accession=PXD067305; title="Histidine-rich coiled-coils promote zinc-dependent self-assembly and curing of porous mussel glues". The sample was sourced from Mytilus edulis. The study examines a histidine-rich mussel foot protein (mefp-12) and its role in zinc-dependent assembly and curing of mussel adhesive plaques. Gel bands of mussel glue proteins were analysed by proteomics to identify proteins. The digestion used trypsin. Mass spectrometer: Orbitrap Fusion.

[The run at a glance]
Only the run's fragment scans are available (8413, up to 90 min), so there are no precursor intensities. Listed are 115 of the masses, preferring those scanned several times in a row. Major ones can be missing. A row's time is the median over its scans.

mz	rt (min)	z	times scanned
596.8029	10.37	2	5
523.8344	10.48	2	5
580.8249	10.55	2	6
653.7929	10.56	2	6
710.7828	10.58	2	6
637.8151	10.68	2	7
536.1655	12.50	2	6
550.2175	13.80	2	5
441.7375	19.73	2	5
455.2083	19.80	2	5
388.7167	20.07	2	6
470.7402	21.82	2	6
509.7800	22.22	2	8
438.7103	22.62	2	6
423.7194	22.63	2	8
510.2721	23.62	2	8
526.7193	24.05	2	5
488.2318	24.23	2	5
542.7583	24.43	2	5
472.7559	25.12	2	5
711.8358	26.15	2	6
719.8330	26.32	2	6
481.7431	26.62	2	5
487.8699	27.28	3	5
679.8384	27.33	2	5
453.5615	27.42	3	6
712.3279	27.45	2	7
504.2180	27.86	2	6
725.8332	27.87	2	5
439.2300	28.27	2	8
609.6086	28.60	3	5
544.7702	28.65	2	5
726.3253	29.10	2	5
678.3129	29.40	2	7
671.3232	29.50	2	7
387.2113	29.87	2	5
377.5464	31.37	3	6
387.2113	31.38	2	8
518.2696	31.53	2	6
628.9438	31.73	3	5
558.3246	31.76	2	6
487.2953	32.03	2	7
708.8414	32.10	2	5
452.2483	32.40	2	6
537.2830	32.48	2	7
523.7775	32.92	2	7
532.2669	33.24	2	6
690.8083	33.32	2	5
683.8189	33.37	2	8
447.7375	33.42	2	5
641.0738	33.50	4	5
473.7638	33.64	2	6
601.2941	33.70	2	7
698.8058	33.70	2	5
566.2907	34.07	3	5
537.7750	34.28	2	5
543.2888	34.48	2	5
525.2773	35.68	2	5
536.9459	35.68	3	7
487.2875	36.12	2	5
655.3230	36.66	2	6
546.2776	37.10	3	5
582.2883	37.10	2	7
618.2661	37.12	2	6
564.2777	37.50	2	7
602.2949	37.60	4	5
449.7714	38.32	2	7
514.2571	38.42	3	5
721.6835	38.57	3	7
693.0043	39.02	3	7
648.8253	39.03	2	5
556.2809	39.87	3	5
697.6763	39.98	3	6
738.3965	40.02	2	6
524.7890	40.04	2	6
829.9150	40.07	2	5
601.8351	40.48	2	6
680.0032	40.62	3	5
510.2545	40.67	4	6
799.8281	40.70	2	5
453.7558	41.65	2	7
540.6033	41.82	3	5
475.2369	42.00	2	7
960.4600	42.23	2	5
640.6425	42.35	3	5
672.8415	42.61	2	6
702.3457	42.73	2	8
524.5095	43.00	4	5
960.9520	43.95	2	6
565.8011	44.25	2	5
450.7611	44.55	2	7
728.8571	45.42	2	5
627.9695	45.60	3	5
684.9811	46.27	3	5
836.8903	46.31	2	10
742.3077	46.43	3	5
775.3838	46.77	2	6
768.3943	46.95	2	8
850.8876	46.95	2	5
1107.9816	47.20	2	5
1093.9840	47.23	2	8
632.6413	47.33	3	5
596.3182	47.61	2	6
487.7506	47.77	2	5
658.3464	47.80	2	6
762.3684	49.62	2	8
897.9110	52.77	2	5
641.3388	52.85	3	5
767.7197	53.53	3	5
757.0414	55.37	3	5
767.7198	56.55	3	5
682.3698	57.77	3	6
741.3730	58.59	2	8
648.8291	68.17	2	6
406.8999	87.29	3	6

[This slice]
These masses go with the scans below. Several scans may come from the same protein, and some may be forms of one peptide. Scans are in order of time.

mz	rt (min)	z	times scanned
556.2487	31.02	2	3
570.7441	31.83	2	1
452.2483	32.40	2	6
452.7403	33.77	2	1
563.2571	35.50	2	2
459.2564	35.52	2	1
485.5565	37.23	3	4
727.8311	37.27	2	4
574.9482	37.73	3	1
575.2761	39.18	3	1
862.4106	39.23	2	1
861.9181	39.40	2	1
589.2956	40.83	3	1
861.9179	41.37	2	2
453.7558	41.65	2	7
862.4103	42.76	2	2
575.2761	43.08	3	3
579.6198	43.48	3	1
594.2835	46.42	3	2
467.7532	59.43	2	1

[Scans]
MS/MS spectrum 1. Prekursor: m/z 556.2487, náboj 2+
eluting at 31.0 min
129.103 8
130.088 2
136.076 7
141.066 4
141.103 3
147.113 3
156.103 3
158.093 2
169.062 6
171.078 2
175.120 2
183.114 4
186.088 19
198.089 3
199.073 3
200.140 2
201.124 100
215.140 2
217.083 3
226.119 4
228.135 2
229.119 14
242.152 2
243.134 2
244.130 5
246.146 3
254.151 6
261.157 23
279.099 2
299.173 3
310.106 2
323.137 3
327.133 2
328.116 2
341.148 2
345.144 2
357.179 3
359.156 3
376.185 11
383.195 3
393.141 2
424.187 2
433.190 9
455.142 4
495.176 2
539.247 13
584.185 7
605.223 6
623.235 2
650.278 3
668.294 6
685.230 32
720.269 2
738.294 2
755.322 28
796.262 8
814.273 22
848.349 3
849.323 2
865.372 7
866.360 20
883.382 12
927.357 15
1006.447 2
Peak identities:
147.113,y1
261.157,y2
376.185,y3
539.247,y4
668.294,y5
755.322,y6
883.382,y7
229.119,b2
357.179,b3
129.103,y1-18
130.088,y1-17
244.130,y2-17
359.156,y3-17
650.278,y5-18
738.294,y6-17
865.372,y7-18
866.360,y7-17
433.190,y7-18(2+)
201.124,a2
199.073,internal SE-18
217.083,internal SE
242.152,internal IQ
279.099,internal YD
327.133,internal QSE-18
345.144,internal QSE
393.141,internal YDN
495.176,internal SEYD
136.076,Imm-Y
Candidate: DIQSEYDNK
Estimated probability: 99%

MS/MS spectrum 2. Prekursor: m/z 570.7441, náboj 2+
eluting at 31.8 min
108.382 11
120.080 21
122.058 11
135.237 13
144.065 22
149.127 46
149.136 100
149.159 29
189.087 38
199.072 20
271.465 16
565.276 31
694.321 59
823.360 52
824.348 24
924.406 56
Peak identities:
565.276,y4
694.321,y5
823.360,y6
924.406,y7
199.072,b2-18
189.087,a2
120.080,Imm-F
Candidate: DTTEENREF
Estimated probability: 99%

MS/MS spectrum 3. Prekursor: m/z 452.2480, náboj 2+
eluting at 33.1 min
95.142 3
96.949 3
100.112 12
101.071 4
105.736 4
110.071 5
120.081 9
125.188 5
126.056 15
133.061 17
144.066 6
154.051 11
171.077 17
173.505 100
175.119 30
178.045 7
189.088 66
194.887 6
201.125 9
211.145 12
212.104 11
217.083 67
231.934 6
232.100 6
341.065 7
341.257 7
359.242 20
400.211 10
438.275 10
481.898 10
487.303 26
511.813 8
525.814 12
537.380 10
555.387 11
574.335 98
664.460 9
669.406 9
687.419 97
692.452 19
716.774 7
Peak identities:
175.119,y1
359.242,y3
487.303,y4
574.335,y5
687.419,y6
217.083,b2
669.406,y6-18
189.088,a2
201.125,internal LS
101.071,Imm-Q
Candidate: SELSQAIR
Estimated probability: 99%

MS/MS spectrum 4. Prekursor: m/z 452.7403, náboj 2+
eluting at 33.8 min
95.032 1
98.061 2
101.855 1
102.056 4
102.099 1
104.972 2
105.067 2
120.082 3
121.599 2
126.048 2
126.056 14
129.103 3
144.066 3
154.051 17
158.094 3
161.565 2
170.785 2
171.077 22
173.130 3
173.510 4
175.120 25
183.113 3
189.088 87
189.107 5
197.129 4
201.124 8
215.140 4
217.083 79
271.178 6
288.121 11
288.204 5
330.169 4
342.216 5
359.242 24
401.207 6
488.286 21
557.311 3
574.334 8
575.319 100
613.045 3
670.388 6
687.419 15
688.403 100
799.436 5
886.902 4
Against scan 3, this peptide measures about 0.98 Da heavier. The peaks in common include scan 3's b2, y1 and y3. Moved by the same mass: scan 3's y4 to 488.286, y5 to 575.319, y6 to 688.403.
Peak identities:
175.120,y1
288.204,y2
359.242,y3
488.286,y4
575.319,y5
688.403,y6
217.083,b2
330.169,b3
158.094,y1-17
271.178,y2-17
342.216,y3-17
557.311,y5-18
670.388,y6-18
799.436,y7-18
189.088,a2
173.130,internal LS-28
183.113,internal LS-18
201.124,internal LS
288.121,internal SQ(deam)A
401.207,internal LSQ(deam)A
102.056,Imm-E
Candidate: SELSQ(deam)AIR
Estimated probability: 99%

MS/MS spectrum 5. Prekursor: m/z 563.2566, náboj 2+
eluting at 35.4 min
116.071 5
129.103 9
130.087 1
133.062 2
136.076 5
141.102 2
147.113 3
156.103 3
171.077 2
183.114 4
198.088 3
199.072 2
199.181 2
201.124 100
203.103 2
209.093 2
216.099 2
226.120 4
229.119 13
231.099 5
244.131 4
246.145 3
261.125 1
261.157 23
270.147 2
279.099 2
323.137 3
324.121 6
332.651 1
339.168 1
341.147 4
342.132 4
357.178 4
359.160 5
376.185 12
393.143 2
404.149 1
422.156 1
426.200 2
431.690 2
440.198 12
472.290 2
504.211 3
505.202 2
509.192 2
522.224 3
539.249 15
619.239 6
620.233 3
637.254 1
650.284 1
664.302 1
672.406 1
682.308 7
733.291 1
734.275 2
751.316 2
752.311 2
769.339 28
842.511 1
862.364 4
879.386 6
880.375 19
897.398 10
Against scan 1, the neutral mass is about 14.02 Da heavier. Recurring here: scan 1's b2, b3, y1, y2, y3 and y4. Moved by the same mass: scan 1's y5 to 682.308, y6 to 769.339, y7 to 897.398.
Peak identities:
147.113,y1
261.157,y2
376.185,y3
539.249,y4
682.308,y5
769.339,y6
897.398,y7
229.119,b2
357.178,b3
129.103,y1-18
130.087,y1-17
244.131,y2-17
359.160,y3-17
522.224,y4-17
261.125,y4-18(2+)
664.302,y5-18
332.651,y5-18(2+)
752.311,y6-17
879.386,y7-18
880.375,y7-17
440.198,y7-18(2+)
339.168,b3-18
426.200,b4-18
201.124,a2
198.088,internal QS-18
203.103,internal SE(me)-28
216.099,internal QS
231.099,internal SE(me)
279.099,internal YD
393.143,internal YDN
404.149,internal E(me)YD-18
422.156,internal E(me)YD
509.192,internal SE(me)YD
136.076,Imm-Y
Candidate: DIQSE(me)YDNK
Estimated probability: 90%

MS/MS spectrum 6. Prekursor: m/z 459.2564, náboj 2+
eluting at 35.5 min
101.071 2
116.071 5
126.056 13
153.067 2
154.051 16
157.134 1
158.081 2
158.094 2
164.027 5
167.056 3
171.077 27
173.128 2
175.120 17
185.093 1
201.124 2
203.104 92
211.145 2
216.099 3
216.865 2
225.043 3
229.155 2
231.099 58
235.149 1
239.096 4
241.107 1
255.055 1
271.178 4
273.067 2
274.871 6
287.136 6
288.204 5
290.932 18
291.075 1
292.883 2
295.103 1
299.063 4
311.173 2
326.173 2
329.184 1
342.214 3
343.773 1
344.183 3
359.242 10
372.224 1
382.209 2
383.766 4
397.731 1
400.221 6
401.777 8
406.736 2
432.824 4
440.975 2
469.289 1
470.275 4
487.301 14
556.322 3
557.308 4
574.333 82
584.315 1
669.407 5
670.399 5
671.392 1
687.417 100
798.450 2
Compared with scan 3, the neutral mass is about 14.02 Da heavier. The peaks in common include that scan's y1, y3, y4, y5 and y6. Shifted by that mass: that scan's b2 to 231.099.
Peak identities:
175.120,y1
288.204,y2
359.242,y3
487.301,y4
574.333,y5
687.417,y6
231.099,b2
344.183,b3
158.094,y1-17
271.178,y2-17
342.214,y3-17
469.289,y4-18
470.275,y4-17
556.322,y5-18
557.308,y5-17
669.407,y6-18
406.736,y7-18(2+)
326.173,b3-18
203.104,a2
173.128,internal LS-28
201.124,internal LS
216.099,internal SQ
287.136,internal SQA
311.173,internal LSQ-18
329.184,internal LSQ
400.221,internal LSQA
101.071,Imm-Q
Candidate: SE(me)LSQAIR
Estimated probability: 80%

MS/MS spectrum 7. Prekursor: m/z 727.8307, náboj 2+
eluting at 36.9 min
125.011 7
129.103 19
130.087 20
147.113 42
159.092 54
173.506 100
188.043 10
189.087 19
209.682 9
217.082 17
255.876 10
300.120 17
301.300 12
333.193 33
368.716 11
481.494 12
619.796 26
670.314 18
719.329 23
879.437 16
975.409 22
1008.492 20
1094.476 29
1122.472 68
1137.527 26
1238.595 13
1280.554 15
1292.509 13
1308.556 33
Compared with scan 2, this peptide measures about 314.17 Da heavier. Moved by the same mass: scan 2's y4 to 879.437 (y6 here), y5 to 1008.492 (y7 here), y6 to 1137.527 (y8 here), y7 to 1238.595 (y9 here).
Peak identities:
147.113,y1
333.193,y2
879.437,y6
1008.492,y7
1137.527,y8
1238.595,y9
619.796,y9(2+)
670.314,y10(2+)
217.082,b2
975.409,b8
1122.472,b9
1308.556,b10
129.103,y1-18
130.087,y1-17
300.120,b3-18
189.087,a2
1094.476,a9
1280.554,a10
719.329,p-17(2+)
159.092,Imm-W
Candidate: DTTEENREFWK
Estimated probability: 99%

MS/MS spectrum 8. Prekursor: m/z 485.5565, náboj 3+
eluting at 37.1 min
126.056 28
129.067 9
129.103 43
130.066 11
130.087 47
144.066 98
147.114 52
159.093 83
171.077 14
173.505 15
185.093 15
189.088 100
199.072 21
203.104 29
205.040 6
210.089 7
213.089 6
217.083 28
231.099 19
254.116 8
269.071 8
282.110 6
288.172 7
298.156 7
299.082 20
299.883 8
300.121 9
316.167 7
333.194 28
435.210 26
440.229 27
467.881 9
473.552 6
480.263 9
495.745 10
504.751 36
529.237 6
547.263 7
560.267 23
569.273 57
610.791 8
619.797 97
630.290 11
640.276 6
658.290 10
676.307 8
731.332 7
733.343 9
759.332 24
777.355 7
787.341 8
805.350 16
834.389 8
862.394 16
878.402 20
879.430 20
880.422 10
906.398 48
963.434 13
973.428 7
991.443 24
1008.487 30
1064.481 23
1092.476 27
The same neutral mass as scan 7, at another charge and at about the same time. Shared peaks include scan 7's b2, y1, y2, y7 and y9(2+).
Peak identities:
147.114,y1
333.194,y2
480.263,y3
440.229,y6(2+)
1008.487,y7
504.751,y7(2+)
569.273,y8(2+)
619.797,y9(2+)
217.083,b2
129.103,y1-18
130.087,y1-17
316.167,y2-17
495.745,y7-18(2+)
560.267,y8-18(2+)
610.791,y9-18(2+)
199.072,b2-18
300.121,b3-18
189.088,a2
185.093,internal TT-18
203.104,internal TT
213.089,internal TE-18
231.099,internal TE
529.237,internal EENR
547.263,internal NREF
159.093,Imm-W
Candidate: DTTEENREFWK
Estimated probability: 99%

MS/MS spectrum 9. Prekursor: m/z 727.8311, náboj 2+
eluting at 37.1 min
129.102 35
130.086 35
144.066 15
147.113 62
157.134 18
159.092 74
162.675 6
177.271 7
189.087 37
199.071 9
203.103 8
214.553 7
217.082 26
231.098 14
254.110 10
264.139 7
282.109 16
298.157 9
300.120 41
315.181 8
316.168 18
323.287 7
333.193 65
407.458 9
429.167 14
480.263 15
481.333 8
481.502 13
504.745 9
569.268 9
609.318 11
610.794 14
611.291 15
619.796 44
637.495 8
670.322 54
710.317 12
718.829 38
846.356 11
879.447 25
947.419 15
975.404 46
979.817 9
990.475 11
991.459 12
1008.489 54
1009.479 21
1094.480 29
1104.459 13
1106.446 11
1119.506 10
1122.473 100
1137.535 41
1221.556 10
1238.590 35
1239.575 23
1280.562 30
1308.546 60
The same neutral mass as scan 8, at another charge and at about the same time. Recurring here: that scan's b2, y1, y2, y3, y7, y7(2+), y8(2+) and y9(2+).
Peak identities:
147.113,y1
333.193,y2
480.263,y3
879.447,y6
1008.489,y7
504.745,y7(2+)
1137.535,y8
569.268,y8(2+)
1238.590,y9
619.796,y9(2+)
670.322,y10(2+)
217.082,b2
846.356,b7
975.404,b8
1122.473,b9
1308.546,b10
129.102,y1-18
130.086,y1-17
315.181,y2-18
316.168,y2-17
990.475,y7-18
991.459,y7-17
1119.506,y8-18
1221.556,y9-17
610.794,y9-18(2+)
611.291,y9-17(2+)
199.071,b2-18
300.120,b3-18
429.167,b4-18
1104.459,b9-18
189.087,a2
1094.480,a9
1280.562,a10
718.829,p-18(2+)
203.103,internal TT
231.098,internal TE
159.092,Imm-W
Candidate: DTTEENREFWK
Estimated probability: 99%

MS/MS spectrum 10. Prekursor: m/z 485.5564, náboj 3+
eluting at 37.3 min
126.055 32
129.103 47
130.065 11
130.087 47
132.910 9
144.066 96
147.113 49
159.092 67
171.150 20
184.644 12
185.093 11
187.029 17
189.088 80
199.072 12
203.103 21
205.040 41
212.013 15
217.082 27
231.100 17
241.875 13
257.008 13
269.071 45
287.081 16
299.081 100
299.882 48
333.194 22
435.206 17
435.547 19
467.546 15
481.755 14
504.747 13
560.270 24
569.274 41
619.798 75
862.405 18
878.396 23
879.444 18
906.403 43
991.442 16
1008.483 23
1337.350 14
The same neutral mass as scan 9, in a different charge state and at about the same time. Recurring here: scan 9's b2, y1, y2, y6, y7, y7(2+), y8(2+) and y9(2+).
Peak identities:
147.113,y1
333.194,y2
879.444,y6
1008.483,y7
504.747,y7(2+)
569.274,y8(2+)
619.798,y9(2+)
217.082,b2
129.103,y1-18
130.087,y1-17
862.405,y6-17
560.270,y8-18(2+)
199.072,b2-18
189.088,a2
185.093,internal TT-18
203.103,internal TT
231.100,internal TE
159.092,Imm-W
Candidate: DTTEENREFWK
Estimated probability: 99%

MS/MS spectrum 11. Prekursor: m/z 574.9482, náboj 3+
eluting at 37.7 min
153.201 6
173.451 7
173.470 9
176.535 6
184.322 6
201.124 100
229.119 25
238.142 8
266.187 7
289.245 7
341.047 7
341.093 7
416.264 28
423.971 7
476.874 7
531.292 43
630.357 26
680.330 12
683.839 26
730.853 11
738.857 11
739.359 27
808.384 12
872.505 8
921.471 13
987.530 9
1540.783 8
Compared with scan 1, this peptide measures about 611.34 Da heavier. Recurring here: scan 1's b2. Shifted by that mass: scan 1's y2 to 872.505 (y7 here), y3 to 987.530 (y8 here).
Peak identities:
416.264,y3
531.292,y4
630.357,y5
872.505,y7
987.530,y8
683.839,y11(2+)
229.119,b2
738.857,y12-18(2+)
739.359,y12-17(2+)
201.124,a2
Candidate: DIQSEYDNKVDQLR
Estimated probability: 99%

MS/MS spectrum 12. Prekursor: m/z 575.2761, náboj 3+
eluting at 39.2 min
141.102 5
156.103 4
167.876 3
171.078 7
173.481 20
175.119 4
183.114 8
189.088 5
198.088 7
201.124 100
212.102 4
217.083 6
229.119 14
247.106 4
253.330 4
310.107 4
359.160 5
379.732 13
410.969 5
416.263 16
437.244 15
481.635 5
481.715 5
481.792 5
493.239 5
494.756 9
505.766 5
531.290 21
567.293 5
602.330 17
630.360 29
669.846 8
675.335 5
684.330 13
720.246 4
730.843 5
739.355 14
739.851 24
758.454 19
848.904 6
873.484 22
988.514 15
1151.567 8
Relative to scan 11, the neutral mass is about 0.98 Da heavier. The peaks in common include that scan's b2, y3, y4 and y5. Moved by the same mass, divided by the ion's charge: scan 11's y7 to 873.484, y8 to 988.514, y11(2+) to 684.330.
Peak identities:
175.119,y1
416.263,y3
531.290,y4
630.360,y5
758.454,y6
379.732,y6(2+)
873.484,y7
437.244,y7(2+)
988.514,y8
494.756,y8(2+)
1151.567,y9
684.330,y11(2+)
229.119,b2
739.355,y12-18(2+)
739.851,y12-17(2+)
201.124,a2
189.088,internal SE-28
217.083,internal SE
359.160,internal DN(deam)K
Candidate: DIQSEYDN(deam)KVDQLR
Estimated probability: 99%

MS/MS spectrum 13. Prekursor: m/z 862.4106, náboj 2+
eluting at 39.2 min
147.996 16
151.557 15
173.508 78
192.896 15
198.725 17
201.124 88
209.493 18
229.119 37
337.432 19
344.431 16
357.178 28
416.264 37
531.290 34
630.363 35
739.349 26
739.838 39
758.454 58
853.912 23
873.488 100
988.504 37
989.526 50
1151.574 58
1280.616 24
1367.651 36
The same neutral mass as scan 12, in a different charge state and at about the same time. Recurring here: that scan's b2, y3, y4, y5, y6, y7, y8 and y9.
Peak identities:
416.264,y3
531.290,y4
630.363,y5
758.454,y6
873.488,y7
988.504,y8
1151.574,y9
1280.616,y10
1367.651,y11
229.119,b2
357.178,b3
739.349,y12-18(2+)
739.838,y12-17(2+)
201.124,a2
Candidate: DIQSEYDN(deam)KVDQLR
Estimated probability: 99%

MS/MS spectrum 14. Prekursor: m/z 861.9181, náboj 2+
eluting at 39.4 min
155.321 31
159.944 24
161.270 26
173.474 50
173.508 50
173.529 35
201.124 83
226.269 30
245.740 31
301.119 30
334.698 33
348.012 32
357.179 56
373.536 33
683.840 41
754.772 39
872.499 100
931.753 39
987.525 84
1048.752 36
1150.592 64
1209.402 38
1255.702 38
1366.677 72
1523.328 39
Same neutral mass as scan 11, in a different charge state, but 2 min later. Shared peaks include that scan's y7, y8 and y11(2+).
Peak identities:
872.499,y7
987.525,y8
1150.592,y9
1366.677,y11
683.840,y11(2+)
357.179,b3
201.124,a2
Candidate: DIQSEYDNKVDQLR
Estimated probability: 90%

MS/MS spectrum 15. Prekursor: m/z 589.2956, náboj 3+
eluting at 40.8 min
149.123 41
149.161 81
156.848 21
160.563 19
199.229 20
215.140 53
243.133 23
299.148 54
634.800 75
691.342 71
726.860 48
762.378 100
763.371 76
Peak identities:
634.800,y10(2+)
691.342,y11(2+)
726.860,y12(2+)
762.378,y13(2+)
243.133,b2
215.140,a2
Candidate: ELAALAYRDTTE(me)ENR
Estimated probability: 15%
Not ruled out: ELAALAYRDTTEE(me)NR (15%)
Same sequence; the site is what is uncertain.

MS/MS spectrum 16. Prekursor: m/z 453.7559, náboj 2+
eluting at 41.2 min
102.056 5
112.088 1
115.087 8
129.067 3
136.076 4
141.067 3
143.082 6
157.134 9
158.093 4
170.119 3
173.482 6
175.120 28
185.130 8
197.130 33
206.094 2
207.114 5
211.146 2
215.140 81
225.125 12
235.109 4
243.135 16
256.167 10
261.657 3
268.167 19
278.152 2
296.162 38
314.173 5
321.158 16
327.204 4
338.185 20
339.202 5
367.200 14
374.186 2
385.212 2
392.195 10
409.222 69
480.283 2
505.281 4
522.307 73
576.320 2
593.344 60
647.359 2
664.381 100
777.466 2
Peak identities:
175.120,y1
338.185,y2
409.222,y3
522.307,y4
261.657,y4(2+)
593.344,y5
664.381,y6
777.466,y7
243.135,b2
314.173,b3
385.212,b4
158.093,y1-17
321.158,y2-17
392.195,y3-17
505.281,y4-17
576.320,y5-17
647.359,y6-17
225.125,b2-18
296.162,b3-18
367.200,b4-18
480.283,b5-18
102.056,a1
215.140,a2
115.087,internal AA-28
143.082,internal AA
157.134,internal LA-28
185.130,internal LA
207.114,internal AY-28
235.109,internal AY
256.167,internal LAA
327.204,internal AALA
112.088,Imm-R-17
136.076,Imm-Y
Candidate: ELAALAYR
Estimated probability: 99%

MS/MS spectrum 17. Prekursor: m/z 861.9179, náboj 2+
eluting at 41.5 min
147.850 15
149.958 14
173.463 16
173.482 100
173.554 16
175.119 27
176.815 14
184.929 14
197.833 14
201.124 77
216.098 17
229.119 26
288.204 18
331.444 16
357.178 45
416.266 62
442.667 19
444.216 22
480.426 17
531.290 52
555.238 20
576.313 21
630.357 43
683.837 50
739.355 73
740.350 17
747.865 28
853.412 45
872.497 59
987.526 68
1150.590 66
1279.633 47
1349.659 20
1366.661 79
Same precursor as scan 14, but 2 min later. Recurring here: that scan's b3, y7, y8, y9, y11 and y11(2+).
Peak identities:
175.119,y1
288.204,y2
416.266,y3
531.290,y4
630.357,y5
872.497,y7
987.526,y8
1150.590,y9
1279.633,y10
1366.661,y11
683.837,y11(2+)
747.865,y12(2+)
229.119,b2
357.178,b3
739.355,y12-17(2+)
555.238,b5-18
201.124,a2
853.412,p-17(2+)
216.098,internal QS
Candidate: DIQSEYDNKVDQLR
Estimated probability: 99%

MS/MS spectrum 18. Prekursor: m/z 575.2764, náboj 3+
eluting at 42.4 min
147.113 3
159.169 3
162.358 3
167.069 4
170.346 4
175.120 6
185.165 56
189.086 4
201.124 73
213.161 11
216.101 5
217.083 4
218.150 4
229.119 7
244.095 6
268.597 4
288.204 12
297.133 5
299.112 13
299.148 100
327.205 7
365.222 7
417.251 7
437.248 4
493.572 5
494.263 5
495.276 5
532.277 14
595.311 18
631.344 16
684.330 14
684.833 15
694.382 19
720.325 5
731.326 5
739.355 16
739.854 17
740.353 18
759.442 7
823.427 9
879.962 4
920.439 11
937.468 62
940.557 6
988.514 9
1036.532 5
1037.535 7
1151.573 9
Same neutral mass as scan 13, at another charge, but 3 min later. A modification may sit on another residue here, which would move the fragments between the two sites. The peaks in common include scan 13's b2, y8 and y9.
Peak identities:
175.120,y1
288.204,y2
417.251,y3
532.277,y4
631.344,y5
759.442,y6
437.248,y7(2+)
988.514,y8
1151.573,y9
684.330,y11(2+)
229.119,b2
739.355,y12-18(2+)
739.854,y12-17(2+)
201.124,a2
684.833,y11(2+) 13C
740.353,y12-17(2+) 13C
Candidate: DIQSEYDNKVDQ(deam)LR
Estimated probability: 99%

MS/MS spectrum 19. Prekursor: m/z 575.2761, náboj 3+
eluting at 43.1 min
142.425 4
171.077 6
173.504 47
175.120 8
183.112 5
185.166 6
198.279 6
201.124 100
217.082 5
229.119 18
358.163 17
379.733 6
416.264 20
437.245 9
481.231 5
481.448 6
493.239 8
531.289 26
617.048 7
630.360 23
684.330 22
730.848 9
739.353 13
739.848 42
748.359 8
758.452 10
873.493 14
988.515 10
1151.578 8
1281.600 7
The same precursor as scan 12, but 4 min later. The peaks in common include that scan's y5, y6, y6(2+), y7, y7(2+), y8, y9 and y11(2+).
Peak identities:
175.120,y1
416.264,y3
531.289,y4
630.360,y5
758.452,y6
379.733,y6(2+)
873.493,y7
437.245,y7(2+)
988.515,y8
1151.578,y9
684.330,y11(2+)
748.359,y12(2+)
229.119,b2
739.353,y12-18(2+)
739.848,y12-17(2+)
201.124,a2
217.082,internal SE
Candidate: DIQSEYDN(deam)KVDQLR
Estimated probability: 99%

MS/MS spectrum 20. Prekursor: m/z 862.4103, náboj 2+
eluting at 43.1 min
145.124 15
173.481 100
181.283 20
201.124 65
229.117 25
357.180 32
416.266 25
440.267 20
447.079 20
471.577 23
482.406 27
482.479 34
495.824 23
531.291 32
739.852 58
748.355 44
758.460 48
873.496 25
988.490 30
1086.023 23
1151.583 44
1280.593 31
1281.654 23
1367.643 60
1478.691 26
Same neutral mass as scan 12, at another charge, but 4 min later. Shared peaks include scan 12's b2, y3, y4, y6, y7 and y9.
Peak identities:
416.266,y3
531.291,y4
758.460,y6
873.496,y7
988.490,y8
1151.583,y9
1280.593,y10
1367.643,y11
748.355,y12(2+)
229.117,b2
357.180,b3
1478.691,y12-17
739.852,y12-17(2+)
201.124,a2
Candidate: DIQSEYDN(deam)KVDQLR
Estimated probability: 99%

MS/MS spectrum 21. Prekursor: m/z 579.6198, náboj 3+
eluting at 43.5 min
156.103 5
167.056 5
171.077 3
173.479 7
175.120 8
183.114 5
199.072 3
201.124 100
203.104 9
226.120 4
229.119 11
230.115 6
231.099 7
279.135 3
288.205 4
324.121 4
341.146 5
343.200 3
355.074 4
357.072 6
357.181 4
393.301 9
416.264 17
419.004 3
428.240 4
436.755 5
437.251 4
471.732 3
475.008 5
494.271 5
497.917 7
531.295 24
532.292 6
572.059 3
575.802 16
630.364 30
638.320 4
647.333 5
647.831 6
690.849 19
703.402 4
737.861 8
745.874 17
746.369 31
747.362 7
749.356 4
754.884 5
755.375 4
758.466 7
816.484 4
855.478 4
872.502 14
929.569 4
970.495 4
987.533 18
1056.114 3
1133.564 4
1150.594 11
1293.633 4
Relative to scan 11, this peptide measures about 14.01 Da heavier. Recurring here: scan 11's b2, y3, y4, y5, y7 and y8. Shifted by that mass, divided by the ion's charge: scan 11's y11(2+) to 690.849.
Peak identities:
175.120,y1
288.205,y2
416.264,y3
531.295,y4
630.364,y5
758.466,y6
872.502,y7
436.755,y7(2+)
987.533,y8
494.271,y8(2+)
1150.594,y9
575.802,y9(2+)
647.333,y10(2+)
690.849,y11(2+)
754.884,y12(2+)
229.119,b2
357.181,b3
855.478,y7-17
428.240,y7-17(2+)
970.495,y8-17
1133.564,y9-17
638.320,y10-18(2+)
745.874,y12-18(2+)
746.369,y12-17(2+)
201.124,a2
203.104,internal SE(me)-28
231.099,internal SE(me)
343.200,internal KVD
647.831,y10(2+) 13C
Candidate: DIQSE(me)YDNKVDQLR
Estimated probability: 90%

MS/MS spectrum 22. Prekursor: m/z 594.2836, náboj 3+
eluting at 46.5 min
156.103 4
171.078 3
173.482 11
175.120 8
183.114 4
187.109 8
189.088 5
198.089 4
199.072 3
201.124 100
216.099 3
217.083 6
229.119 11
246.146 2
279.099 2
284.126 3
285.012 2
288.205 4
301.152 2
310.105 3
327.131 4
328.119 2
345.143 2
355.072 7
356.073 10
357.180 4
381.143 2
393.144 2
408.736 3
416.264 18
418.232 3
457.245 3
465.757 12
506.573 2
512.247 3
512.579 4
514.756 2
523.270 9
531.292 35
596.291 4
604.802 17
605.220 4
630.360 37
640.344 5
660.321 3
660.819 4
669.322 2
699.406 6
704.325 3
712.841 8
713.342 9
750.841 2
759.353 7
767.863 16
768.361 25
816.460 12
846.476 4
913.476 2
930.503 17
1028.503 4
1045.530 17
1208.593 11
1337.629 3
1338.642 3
Against scan 11, this peptide measures about 58.01 Da heavier. The peaks in common include that scan's b2, y3, y4 and y5. Moved by the same mass, divided by the ion's charge: scan 11's y7 to 930.503, y8 to 1045.530, y11(2+) to 712.841.
Peak identities:
175.120,y1
288.205,y2
416.264,y3
531.292,y4
630.360,y5
816.460,y6
408.736,y6(2+)
930.503,y7
465.757,y7(2+)
1045.530,y8
523.270,y8(2+)
1208.593,y9
604.802,y9(2+)
1337.629,y10
669.322,y10(2+)
712.841,y11(2+)
229.119,b2
357.180,b3
913.476,y7-17
457.245,y7-17(2+)
1028.503,y8-17
514.756,y8-17(2+)
596.291,y9-17(2+)
660.321,y10-18(2+)
704.325,y11-17(2+)
767.863,y12-18(2+)
768.361,y12-17(2+)
201.124,a2
189.088,internal SE-28
198.089,internal QS-18
199.072,internal SE-18
216.099,internal QS
217.083,internal SE
279.099,internal YD
301.152,internal NK(cm)
327.131,internal QSE-18
345.143,internal QSE
393.144,internal YDN
660.819,y10-18(2+) 13C
713.342,y11(2+) 13C
1338.642,y10 13C
Candidate: DIQSEYDNK(cm)VDQLR
Estimated probability: 75%

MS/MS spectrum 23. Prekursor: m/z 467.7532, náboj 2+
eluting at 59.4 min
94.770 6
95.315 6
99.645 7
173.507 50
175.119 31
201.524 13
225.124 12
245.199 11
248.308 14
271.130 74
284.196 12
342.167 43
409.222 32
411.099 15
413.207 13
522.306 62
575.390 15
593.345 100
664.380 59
Compared with scan 16, the neutral mass is about 27.99 Da heavier. Recurring here: that scan's y1, y3, y4, y5 and y6. Moved by the same mass: that scan's b2 to 271.130, b3 to 342.167, b4 to 413.207.
Peak identities:
175.119,y1
409.222,y3
522.306,y4
593.345,y5
664.380,y6
271.130,b2
342.167,b3
413.207,b4
Candidate: (fo)-ELAALAYR
Estimated probability: 90%

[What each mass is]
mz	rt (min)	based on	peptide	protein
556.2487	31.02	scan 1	DIQSEYDNK	Uncharacterized protein (A0A8S3TQ41)
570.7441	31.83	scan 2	DTTEENREF	Uncharacterized protein (A0A8S3TQ41)
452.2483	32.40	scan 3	SELSQAIR	Uncharacterized protein (A0A8S3TQ41)
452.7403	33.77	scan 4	SELSQ(deam)AIR	Uncharacterized protein (A0A8S3TQ41)
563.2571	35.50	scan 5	DIQSE(me)YDNK	Uncharacterized protein (A0A8S3TQ41)
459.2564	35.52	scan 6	SE(me)LSQAIR (uncertain)	Uncharacterized protein (A0A8S3TQ41), if the peptide is right
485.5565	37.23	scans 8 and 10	DTTEENREFWK	Uncharacterized protein (A0A8S3TQ41)
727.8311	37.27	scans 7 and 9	DTTEENREFWK	Uncharacterized protein (A0A8S3TQ41)
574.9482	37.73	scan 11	DIQSEYDNKVDQLR	Uncharacterized protein (A0A8S3TQ41)
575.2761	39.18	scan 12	DIQSEYDN(deam)KVDQLR	Uncharacterized protein (A0A8S3TQ41)
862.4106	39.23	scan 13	DIQSEYDN(deam)KVDQLR	Uncharacterized protein (A0A8S3TQ41)
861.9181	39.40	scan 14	DIQSEYDNKVDQLR	Uncharacterized protein (A0A8S3TQ41)
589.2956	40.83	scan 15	ELAALAYRDTTE(me)ENR (only a guess)	Uncharacterized protein (A0A8S3TQ41), if the peptide is right
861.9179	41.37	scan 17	DIQSEYDNKVDQLR	Uncharacterized protein (A0A8S3TQ41)
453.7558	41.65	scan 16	ELAALAYR	Uncharacterized protein (A0A8S3TQ41)
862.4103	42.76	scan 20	DIQSEYDN(deam)KVDQLR	Uncharacterized protein (A0A8S3TQ41)
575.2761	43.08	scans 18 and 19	DIQSEYDN(deam)KVDQLR	Uncharacterized protein (A0A8S3TQ41)
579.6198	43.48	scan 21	DIQSE(me)YDNKVDQLR	Uncharacterized protein (A0A8S3TQ41)
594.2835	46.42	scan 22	DIQSEYDNK(cm)VDQLR (uncertain)	Uncharacterized protein (A0A8S3TQ41), if the peptide is right
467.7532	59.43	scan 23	(fo)-ELAALAYR	Uncharacterized protein (A0A8S3TQ41)

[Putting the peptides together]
- Scans 1, 2, 3, 4, 5, 7, 8, 9, 10, 11, 12, 13, 14, 16, 17, 18, 19, 20, 21 and 23: 6 peptides of Uncharacterized protein (MEDL_48358, A0A8S3TQ41). These scans cover residues 293-333 of its 1320 residues. Scans 6, 15 and 22 may belong here too.